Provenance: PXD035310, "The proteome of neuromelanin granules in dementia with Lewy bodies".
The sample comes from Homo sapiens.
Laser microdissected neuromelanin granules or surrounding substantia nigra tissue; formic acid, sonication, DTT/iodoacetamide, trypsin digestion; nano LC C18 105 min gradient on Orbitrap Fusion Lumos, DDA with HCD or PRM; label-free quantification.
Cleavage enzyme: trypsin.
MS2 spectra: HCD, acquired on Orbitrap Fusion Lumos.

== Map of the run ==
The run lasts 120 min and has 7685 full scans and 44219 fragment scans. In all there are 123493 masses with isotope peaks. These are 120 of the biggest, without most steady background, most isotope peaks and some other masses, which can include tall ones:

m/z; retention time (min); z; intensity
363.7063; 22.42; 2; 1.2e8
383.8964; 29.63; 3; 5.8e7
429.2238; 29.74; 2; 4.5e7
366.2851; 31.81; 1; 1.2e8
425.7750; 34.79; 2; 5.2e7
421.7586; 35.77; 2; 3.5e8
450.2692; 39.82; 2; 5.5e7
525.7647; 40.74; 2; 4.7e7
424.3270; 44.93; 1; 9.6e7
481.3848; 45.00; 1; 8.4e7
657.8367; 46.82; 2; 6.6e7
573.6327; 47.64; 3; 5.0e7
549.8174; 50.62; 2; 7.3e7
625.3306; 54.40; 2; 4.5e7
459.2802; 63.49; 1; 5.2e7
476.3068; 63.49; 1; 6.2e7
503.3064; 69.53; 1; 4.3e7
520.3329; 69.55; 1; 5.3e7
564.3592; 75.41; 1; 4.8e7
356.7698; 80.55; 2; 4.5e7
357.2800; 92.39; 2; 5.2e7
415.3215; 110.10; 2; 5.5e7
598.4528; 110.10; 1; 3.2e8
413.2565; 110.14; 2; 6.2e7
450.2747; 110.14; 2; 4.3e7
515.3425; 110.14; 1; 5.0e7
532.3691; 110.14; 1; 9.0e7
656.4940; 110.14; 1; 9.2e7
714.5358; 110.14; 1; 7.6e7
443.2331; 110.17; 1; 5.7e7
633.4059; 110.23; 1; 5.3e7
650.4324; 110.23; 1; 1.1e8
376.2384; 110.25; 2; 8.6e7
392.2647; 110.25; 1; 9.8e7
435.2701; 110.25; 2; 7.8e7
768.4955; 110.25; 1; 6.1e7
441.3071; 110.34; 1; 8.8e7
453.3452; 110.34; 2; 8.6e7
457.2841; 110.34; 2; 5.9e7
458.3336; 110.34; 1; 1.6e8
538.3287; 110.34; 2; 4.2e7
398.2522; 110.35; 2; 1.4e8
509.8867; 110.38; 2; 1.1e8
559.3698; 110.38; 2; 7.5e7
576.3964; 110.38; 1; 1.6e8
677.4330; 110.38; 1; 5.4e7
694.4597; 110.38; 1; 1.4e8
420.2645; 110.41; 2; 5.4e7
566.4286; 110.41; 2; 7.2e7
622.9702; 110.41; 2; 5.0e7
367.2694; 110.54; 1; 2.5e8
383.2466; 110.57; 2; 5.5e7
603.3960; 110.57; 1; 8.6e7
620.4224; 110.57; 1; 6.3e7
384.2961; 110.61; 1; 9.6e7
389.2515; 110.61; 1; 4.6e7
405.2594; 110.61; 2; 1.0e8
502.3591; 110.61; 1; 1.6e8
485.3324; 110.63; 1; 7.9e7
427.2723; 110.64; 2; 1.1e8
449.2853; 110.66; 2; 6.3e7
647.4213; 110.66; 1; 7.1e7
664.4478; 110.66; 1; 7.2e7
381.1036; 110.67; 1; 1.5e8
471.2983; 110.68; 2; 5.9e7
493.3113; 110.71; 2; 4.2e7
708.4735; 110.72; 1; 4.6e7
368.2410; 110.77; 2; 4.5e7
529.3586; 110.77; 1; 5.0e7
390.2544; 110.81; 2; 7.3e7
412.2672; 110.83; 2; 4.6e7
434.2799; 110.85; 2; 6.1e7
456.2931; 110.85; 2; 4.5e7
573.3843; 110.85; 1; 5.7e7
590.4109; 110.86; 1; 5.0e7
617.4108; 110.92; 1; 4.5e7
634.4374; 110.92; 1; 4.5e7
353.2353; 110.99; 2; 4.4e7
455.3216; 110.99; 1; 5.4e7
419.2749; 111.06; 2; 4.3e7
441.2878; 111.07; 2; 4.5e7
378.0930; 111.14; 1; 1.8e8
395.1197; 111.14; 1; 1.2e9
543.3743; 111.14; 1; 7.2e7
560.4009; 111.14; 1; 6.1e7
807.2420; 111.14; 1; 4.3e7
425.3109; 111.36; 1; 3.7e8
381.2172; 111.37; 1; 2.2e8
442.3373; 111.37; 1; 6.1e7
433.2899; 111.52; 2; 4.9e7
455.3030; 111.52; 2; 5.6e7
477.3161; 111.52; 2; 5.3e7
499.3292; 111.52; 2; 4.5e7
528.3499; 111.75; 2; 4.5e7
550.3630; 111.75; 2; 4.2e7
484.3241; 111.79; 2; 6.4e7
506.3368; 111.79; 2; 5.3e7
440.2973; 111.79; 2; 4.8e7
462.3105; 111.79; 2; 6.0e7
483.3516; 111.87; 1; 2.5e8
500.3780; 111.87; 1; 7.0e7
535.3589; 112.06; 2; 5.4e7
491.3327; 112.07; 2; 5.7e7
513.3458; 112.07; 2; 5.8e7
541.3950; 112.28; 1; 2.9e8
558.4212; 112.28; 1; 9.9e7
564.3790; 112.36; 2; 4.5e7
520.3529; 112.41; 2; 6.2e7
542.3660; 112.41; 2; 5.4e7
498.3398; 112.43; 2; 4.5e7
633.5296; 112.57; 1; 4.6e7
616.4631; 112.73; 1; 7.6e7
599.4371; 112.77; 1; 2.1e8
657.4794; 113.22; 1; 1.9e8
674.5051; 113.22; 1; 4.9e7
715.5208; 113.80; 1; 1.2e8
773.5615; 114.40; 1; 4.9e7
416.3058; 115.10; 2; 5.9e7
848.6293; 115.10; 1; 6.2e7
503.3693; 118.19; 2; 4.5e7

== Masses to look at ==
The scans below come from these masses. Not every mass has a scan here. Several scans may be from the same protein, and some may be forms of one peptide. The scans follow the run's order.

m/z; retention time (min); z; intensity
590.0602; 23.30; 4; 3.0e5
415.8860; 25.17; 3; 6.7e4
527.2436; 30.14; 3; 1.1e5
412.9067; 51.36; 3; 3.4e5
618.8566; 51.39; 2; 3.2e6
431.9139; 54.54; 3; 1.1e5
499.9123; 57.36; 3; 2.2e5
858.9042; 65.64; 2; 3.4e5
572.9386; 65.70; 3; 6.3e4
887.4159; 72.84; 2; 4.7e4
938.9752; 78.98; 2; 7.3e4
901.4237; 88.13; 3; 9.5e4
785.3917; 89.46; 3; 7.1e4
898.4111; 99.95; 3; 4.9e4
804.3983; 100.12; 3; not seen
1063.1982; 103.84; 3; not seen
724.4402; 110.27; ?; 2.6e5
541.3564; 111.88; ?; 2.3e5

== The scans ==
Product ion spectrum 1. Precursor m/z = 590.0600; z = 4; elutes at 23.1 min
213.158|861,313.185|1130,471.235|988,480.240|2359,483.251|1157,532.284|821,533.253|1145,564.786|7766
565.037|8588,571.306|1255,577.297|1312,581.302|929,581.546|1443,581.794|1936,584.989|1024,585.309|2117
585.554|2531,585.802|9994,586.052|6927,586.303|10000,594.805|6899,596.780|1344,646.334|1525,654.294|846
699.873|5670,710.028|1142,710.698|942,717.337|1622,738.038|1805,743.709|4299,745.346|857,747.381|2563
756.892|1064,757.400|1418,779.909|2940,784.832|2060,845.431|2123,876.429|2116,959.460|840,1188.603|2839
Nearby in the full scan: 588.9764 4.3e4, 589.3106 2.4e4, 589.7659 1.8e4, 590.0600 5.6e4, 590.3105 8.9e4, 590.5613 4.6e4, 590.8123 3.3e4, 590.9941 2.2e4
Peak identities: none made
Sequence: unknown

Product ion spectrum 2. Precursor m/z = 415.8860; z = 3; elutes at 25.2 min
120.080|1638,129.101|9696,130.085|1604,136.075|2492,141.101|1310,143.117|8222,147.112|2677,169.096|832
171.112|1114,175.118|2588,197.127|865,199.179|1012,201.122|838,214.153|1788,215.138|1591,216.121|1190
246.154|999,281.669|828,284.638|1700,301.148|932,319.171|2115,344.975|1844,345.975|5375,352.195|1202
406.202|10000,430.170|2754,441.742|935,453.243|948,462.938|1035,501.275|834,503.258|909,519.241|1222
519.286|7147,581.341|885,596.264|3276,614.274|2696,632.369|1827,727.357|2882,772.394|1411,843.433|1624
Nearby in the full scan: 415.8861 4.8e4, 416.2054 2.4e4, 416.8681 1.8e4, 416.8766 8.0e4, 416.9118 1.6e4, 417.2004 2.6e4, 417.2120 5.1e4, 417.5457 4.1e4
Peak identities: 175.118 y1, 319.171 y3, 406.202 y4, 519.286 y5, 632.369 y6, 301.148 b2, 614.274 b5, 727.357 b6, 501.275 y5-H2O, 596.264 b5-H2O
Sequence: [Carbamidomethyl]-KDDPTLLSSGR
Reliability: very low
Not ruled out: KD[Carbamidomethyl]DPTLLSSGR (very low); K[Carbamidomethyl]DDPTLLSSGR (very low)

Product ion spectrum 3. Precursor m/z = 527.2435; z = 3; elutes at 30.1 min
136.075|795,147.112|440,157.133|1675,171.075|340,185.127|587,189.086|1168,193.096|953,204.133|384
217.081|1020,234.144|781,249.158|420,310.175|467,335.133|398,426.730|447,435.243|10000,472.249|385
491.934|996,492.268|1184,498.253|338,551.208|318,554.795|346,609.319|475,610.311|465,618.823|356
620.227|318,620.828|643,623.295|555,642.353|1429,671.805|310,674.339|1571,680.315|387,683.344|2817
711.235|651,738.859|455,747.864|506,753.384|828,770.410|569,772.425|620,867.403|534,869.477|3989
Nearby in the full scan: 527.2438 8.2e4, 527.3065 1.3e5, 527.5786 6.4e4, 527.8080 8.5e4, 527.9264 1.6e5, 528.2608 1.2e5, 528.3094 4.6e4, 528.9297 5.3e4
Peak identities: 147.112 y1, 234.144 y2, 472.249 y4, 642.353 y6, 770.410 y7, 869.477 y8, 435.243 y8^2+, 623.295 y11^2+, 680.315 y12^2+, 335.133 b2, 551.208 b4, 711.235 b5, 753.384 y7-NH3, 426.730 y8-NH3^2+, 671.805 y12-NH3^2+, 193.096 a1, 189.086 int. TD-CO, 217.081 int. TD, 136.075 immonium Y
Sequence: [Carbamidomethyl]-YNTDC[Carbamidomethyl]VQGLTHSK
Reliability: high

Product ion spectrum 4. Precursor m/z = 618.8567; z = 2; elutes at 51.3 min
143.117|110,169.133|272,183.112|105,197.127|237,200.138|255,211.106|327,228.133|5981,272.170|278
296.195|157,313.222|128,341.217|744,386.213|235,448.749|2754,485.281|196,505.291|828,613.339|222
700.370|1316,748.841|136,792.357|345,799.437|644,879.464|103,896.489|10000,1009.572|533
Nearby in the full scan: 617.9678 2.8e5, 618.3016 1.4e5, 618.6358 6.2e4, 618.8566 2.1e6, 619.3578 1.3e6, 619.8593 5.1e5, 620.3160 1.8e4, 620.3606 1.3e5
Peak identities: 272.170 y2, 386.213 y3, 485.281 y4, 613.339 y5, 700.370 y6, 799.437 y7, 896.489 y8, 448.749 y8^2+, 1009.572 y9, 505.291 y9^2+, 228.133 b2, 341.217 b3, 879.464 y8-NH3, 211.106 b2-NH3, 200.138 a2, 313.222 a3, 169.133 int. PV-CO, 197.127 int. PV
Sequence: LNIPVSQVNPR
Reliability: very high

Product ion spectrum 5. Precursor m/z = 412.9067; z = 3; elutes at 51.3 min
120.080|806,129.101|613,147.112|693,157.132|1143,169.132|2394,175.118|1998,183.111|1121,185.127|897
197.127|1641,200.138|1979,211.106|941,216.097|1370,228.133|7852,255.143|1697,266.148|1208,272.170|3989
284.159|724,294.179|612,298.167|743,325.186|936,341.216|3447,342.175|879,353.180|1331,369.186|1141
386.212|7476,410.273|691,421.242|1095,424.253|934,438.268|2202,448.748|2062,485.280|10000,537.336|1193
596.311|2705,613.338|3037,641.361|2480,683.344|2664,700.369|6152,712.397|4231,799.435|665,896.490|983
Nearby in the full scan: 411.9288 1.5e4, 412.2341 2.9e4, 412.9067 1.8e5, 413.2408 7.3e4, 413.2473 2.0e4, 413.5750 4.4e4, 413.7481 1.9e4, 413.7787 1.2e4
Same neutral mass as scan 4, at another charge and at about the same time. The peaks in common include that scan's y2, y3, y4, y5, y6, y7, y8 and y8^2+.
Peak identities: 175.118 y1, 272.170 y2, 386.212 y3, 485.280 y4, 613.338 y5, 700.369 y6, 799.435 y7, 896.490 y8, 448.748 y8^2+, 228.133 b2, 341.216 b3, 438.268 b4, 537.336 b5, 255.143 y2-NH3, 369.186 y3-NH3, 596.311 y5-NH3, 683.344 y6-NH3, 342.175 y6-NH3^2+, 211.106 b2-NH3, 421.242 b4-NH3, 200.138 a2, 410.273 a4, 169.132 int. PV-CO, 197.127 int. PV, 216.097 int. SQ, 266.148 int. PVS-H2O, 284.159 int. PVS, 325.186 int. NIP, 424.253 int. NIPV
Sequence: LNIPVSQVNPR
Reliability: very high

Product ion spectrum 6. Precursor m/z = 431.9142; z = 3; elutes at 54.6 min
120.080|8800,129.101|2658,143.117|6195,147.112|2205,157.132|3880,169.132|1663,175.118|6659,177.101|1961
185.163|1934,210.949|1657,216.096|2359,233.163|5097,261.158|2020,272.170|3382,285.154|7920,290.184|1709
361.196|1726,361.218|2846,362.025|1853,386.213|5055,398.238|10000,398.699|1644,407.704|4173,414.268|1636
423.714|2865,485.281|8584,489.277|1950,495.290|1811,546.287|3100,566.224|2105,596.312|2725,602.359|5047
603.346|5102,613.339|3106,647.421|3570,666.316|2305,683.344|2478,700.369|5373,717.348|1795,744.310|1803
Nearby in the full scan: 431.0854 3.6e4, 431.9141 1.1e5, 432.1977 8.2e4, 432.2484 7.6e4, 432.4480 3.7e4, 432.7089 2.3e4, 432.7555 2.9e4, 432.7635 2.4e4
Compared with scan 4, this peptide measures about 57.02 Da heavier. The peaks in common include scan 4's y2, y3, y4, y5 and y6. Moved by the same mass: scan 4's b2 to 285.154, b3 to 398.238.
Peak identities: 175.118 y1, 272.170 y2, 386.213 y3, 485.281 y4, 613.339 y5, 700.369 y6, 285.154 b2, 398.238 b3, 495.290 b4, 596.312 y5-NH3, 683.344 y6-NH3, 143.117 a1, 216.096 int. SQ
Sequence: [Carbamidomethyl]-LNIPVSQVNPR
Reliability: moderate

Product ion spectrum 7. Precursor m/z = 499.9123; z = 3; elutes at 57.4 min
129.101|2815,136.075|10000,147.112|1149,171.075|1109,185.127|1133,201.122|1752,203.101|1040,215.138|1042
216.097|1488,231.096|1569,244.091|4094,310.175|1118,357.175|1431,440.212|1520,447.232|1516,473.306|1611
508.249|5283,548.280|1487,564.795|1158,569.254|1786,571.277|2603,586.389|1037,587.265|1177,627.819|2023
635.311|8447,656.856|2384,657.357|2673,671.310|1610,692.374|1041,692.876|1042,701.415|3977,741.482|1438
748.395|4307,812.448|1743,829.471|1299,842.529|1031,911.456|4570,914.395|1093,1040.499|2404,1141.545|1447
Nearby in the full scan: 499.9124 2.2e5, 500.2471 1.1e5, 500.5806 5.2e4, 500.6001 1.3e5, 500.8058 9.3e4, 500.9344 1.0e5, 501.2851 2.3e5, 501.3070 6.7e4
Peak identities: 147.112 y1, 310.175 y2, 447.232 y3, 548.280 y4, 635.311 y5, 748.395 y6, 911.456 y7, 1040.499 y8, 1141.545 y9, 571.277 y9^2+, 627.819 y10^2+, 244.091 b2, 357.175 b3, 587.265 b5, 129.101 y1-H2O, 440.212 b4-H2O, 569.254 b5-H2O, 216.097 a2, 201.122 int. LS, 203.101 int. TE-CO, 215.138 int. LT, 231.096 int. TE, 136.075 immonium Y
Sequence: [Carbamidomethyl]-ADLTEYLSTHYK
Reliability: moderate

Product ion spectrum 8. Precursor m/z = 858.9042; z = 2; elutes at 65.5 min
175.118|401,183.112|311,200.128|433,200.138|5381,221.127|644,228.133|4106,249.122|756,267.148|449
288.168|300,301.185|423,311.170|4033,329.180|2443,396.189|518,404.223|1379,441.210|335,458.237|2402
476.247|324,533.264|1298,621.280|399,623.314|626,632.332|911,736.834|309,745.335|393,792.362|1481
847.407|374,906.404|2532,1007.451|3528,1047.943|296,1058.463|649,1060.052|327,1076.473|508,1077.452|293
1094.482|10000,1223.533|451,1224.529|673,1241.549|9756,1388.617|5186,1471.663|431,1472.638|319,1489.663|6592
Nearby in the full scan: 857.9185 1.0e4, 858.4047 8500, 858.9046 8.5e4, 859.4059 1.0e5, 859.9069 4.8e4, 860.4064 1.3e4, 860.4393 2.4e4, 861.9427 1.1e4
Peak identities: 175.118 y1, 404.223 y4, 533.264 y5, 632.332 y6, 792.362 y7, 906.404 y8, 1007.451 y9, 1094.482 y10, 1241.549 y11, 621.280 y11^2+, 1388.617 y12, 1489.663 y13, 745.335 y13^2+, 228.133 b2, 329.180 b3, 476.247 b4, 623.314 b5, 1076.473 y10-H2O, 1077.452 y10-NH3, 1223.533 y11-H2O, 1224.529 y11-NH3, 1472.638 y13-NH3, 311.170 b3-H2O, 458.237 b4-H2O, 200.138 a2, 301.185 a3, 221.127 int. TF-CO, 249.122 int. TF, 396.189 int. TFF
Sequence: NITFFSTNC[Carbamidomethyl]VEGTAR
Reliability: very high

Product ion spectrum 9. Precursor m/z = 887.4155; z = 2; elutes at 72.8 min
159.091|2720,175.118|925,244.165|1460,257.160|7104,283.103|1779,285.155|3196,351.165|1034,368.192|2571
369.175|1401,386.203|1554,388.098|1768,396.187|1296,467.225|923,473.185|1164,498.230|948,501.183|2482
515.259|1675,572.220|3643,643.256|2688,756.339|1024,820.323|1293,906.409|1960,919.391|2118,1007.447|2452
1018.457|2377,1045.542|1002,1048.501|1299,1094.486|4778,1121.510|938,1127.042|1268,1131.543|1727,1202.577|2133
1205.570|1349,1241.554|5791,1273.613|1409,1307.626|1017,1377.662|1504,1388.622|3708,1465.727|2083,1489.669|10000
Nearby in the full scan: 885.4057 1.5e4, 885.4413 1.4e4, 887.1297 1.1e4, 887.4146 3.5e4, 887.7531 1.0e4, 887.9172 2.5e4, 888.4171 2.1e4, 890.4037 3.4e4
Compared with scan 8, this peptide measures about 57.02 Da heavier. Shared peaks include scan 8's y1, y8, y9, y10, y12 and y13. Moved by the same mass: that scan's b2 to 285.155, b3 to 386.203.
Peak identities: 175.118 y1, 906.409 y8, 1007.447 y9, 1094.486 y10, 1388.622 y12, 1489.669 y13, 285.155 b2, 386.203 b3, 1241.554 b10, 368.192 b3-H2O, 369.175 b3-NH3, 515.259 b4-H2O, 257.160 a2
Sequence: [Carbamidomethyl]-NITFFSTNC[Carbamidomethyl]VEGTAR
Reliability: low

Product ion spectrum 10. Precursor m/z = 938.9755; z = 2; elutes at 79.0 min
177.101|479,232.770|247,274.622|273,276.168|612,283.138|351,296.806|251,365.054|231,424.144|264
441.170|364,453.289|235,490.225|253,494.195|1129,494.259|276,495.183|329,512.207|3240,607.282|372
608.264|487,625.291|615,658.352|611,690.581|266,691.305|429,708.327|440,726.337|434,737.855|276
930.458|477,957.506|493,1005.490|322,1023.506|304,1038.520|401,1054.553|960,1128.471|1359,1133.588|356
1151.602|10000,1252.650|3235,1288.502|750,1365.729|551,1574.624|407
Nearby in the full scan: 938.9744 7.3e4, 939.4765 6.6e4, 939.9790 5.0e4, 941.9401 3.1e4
Peak identities: none made
Sequence: no confident match

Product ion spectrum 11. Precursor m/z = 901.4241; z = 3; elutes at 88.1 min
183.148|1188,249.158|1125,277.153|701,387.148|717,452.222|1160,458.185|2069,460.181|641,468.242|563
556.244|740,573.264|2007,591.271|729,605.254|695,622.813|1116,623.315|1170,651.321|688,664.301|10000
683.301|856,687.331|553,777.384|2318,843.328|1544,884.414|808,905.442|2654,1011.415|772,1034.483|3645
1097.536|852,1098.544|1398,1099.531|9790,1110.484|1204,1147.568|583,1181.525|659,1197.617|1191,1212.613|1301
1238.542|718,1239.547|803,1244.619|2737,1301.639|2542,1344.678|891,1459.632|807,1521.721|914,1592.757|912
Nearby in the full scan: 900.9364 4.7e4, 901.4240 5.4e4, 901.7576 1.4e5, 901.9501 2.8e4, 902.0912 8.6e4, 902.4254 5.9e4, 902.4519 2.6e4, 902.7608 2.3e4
Peak identities: 452.222 y3, 664.301 y5, 777.384 y6, 905.442 y7, 1034.483 y8, 1147.568 y9, 1244.619 y10, 622.813 y10^2+, 1301.639 y11, 651.321 y11^2+, 1521.721 y13, 1592.757 y14, 277.153 b2, 683.301 b5, 843.328 b6, 1011.415 b8, 1110.484 b9, 1181.525 b10, 1238.542 b11, 249.158 a2, 468.242 int. PIEQ, 623.315 y10^2+ M+1, 1239.547 b11 M+1
Sequence: YIYDQC[Carbamidomethyl]PAVAGYGPIEQLPDYNR
Reliability: very high

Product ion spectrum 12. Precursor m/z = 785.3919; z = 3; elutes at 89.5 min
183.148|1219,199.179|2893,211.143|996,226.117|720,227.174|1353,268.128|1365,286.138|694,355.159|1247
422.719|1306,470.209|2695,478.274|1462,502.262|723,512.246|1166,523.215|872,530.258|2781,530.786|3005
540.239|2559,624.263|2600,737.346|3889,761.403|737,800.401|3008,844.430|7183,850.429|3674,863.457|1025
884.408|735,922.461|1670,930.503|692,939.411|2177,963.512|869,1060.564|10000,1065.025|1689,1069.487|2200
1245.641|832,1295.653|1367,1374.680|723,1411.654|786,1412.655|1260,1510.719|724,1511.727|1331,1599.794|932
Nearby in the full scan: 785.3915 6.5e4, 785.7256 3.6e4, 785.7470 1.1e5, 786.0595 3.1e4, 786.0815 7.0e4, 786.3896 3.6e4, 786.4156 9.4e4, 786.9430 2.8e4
Peak identities: 844.430 y7, 422.719 y7^2+, 478.274 b5, 761.403 b7, 1411.654 b13, 1510.719 b14, 1412.655 b13 M+1
Sequence: HLGGIPWTYAEDAVPTLTPC[Carbamidomethyl]R
Reliability: low
Likely also present: IIPSTPFPQEGQPLILTC[Carbamidomethyl]ESK, 3+, precursor 785.75. Ions: 227.174 b2, 523.215 y4, 624.263 y5, 737.346 y6, 850.429 y7, 963.512 y8, 1060.564 y9, 1245.641 y11, 1295.653 b12, 1374.680 y12, 1599.794 y14

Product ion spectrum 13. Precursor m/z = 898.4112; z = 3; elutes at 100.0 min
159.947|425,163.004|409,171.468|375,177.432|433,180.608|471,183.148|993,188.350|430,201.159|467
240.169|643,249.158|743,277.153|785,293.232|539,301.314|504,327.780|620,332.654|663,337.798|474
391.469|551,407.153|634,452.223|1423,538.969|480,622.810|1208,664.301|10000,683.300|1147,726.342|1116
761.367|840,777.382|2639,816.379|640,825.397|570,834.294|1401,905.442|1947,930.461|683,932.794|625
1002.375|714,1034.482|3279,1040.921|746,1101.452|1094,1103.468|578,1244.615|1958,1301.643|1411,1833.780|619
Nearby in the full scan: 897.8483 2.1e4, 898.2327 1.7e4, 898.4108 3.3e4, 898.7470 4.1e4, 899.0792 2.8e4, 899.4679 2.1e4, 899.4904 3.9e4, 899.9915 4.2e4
Compared with scan 11, the neutral mass is about 9.04 Da lighter. The peaks in common include that scan's y3, y5, y6, y7, y8, y10, y10^2+ and y11. Moved by the same mass: that scan's b6 to 834.294, b8 to 1002.375, b9 to 1101.452.
Peak identities: 452.223 y3, 664.301 y5, 332.654 y5^2+, 777.382 y6, 905.442 y7, 1034.482 y8, 1244.615 y10, 622.810 y10^2+, 1301.643 y11, 761.367 y13^2+, 930.461 y17^2+, 277.153 b2, 683.300 b5, 834.294 b6, 1002.375 b8, 1101.452 b9, 249.158 a2, 407.153 int. YDQ
Sequence: YIYDQC[Trioxidation]PAVAGYGPIEQLPDYNR
Reliability: high

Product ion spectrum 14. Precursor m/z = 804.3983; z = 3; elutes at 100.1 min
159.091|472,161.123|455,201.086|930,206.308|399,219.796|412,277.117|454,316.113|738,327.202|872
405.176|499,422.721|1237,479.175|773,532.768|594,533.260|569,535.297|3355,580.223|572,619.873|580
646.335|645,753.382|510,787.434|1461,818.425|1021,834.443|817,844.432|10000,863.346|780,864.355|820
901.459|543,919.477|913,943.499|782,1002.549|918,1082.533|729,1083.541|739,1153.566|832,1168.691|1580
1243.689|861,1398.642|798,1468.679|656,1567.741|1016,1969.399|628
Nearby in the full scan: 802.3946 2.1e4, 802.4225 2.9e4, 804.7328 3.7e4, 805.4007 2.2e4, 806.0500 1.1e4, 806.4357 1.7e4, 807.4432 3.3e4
Peak identities: 646.335 y5, 844.432 y7, 422.721 y7^2+, 943.499 y8, 535.297 b5, 818.425 b7, 919.477 b8, 1082.533 b9, 1153.566 b10, 1468.679 b13, 1567.741 b14, 901.459 b8-H2O, 532.768 b9-H2O^2+, 201.086 int. AE, 316.113 int. AED, 479.175 int. YAED, 159.091 immonium W, 1083.541 b9 M+1
Sequence: [Carbamidomethyl]-HLGGIPWTYAEDAVPTLTPC[Carbamidomethyl]R
Reliability: very low
Not ruled out: H[Carbamidomethyl]LGGIPWTYAEDAVPTLTPC[Carbamidomethyl]R (very low)

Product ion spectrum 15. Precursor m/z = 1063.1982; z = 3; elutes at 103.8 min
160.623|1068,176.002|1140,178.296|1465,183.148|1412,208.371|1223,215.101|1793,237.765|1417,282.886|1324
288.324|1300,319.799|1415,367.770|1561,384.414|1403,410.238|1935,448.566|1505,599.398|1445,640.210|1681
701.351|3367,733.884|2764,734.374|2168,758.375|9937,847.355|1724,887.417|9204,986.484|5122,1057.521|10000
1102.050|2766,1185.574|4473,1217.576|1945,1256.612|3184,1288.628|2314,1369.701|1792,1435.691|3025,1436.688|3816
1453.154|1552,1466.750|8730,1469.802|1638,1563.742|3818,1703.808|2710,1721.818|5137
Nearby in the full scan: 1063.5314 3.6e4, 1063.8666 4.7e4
Peak identities: 701.351 y6, 758.375 y7, 887.417 y8, 986.484 y9, 1057.521 y10, 1185.574 y11, 1256.612 y12, 1369.701 y13, 1466.750 y14, 733.884 y14^2+, 215.101 b2, 1217.576 b10, 1288.628 b11, 1435.691 b12, 1563.742 b13, 1721.818 b15, 1703.808 b15-H2O, 410.238 int. PLAQ, 1436.688 b12 M+1
Sequence: DVVFNYLH[Carbamidomethyl]ATAFQGTPLAQAVEGPSENVR
Reliability: moderate

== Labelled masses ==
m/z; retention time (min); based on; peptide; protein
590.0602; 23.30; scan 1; no label; -
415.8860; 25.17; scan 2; [Carbamidomethyl]-KDDPTLLSSGR (only a guess); PCMT1, if the peptide is right
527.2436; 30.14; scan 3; [Carbamidomethyl]-YNTDC[Carbamidomethyl]VQGLTHSK; ATP1A3
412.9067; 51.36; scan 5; LNIPVSQVNPR; ATP1A3 (or a close relative)
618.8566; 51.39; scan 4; LNIPVSQVNPR; ATP1A3 (or a close relative)
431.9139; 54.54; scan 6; [Carbamidomethyl]-LNIPVSQVNPR (uncertain); ATP1A3 (or a close relative), if the peptide is right
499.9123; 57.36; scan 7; [Carbamidomethyl]-ADLTEYLSTHYK (uncertain); UQCRC1, if the peptide is right
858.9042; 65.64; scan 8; NITFFSTNC[Carbamidomethyl]VEGTAR; ATP1A3
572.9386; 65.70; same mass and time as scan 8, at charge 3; NITFFSTNC[Carbamidomethyl]VEGTAR; ATP1A3
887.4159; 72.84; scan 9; [Carbamidomethyl]-NITFFSTNC[Carbamidomethyl]VEGTAR (uncertain); ATP1A3, if the peptide is right
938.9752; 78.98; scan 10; no label; -
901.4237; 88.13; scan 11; YIYDQC[Carbamidomethyl]PAVAGYGPIEQLPDYNR; UQCRC1
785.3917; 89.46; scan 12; HLGGIPWTYAEDAVPTLTPC[Carbamidomethyl]R (uncertain); UQCRC1, if the peptide is right
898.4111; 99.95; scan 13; YIYDQC[Trioxidation]PAVAGYGPIEQLPDYNR; UQCRC1
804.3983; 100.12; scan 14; [Carbamidomethyl]-HLGGIPWTYAEDAVPTLTPC[Carbamidomethyl]R (only a guess); UQCRC1, if the peptide is right
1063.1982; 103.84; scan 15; DVVFNYLH[Carbamidomethyl]ATAFQGTPLAQAVEGPSENVR (uncertain); UQCRC1, if the peptide is right
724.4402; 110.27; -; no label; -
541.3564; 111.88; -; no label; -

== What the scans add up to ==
- Scans 3, 4, 5 and 8: 3 peptides of Sodium/potassium-transporting ATPase subunit alpha-3 (ATP1A3, P13637). These scans cover residues 45-57, 231-245 and 638-648 of its 1013 residues. 1 of the peptides could also come from a close relative. Scans 6 and 9 may belong here too.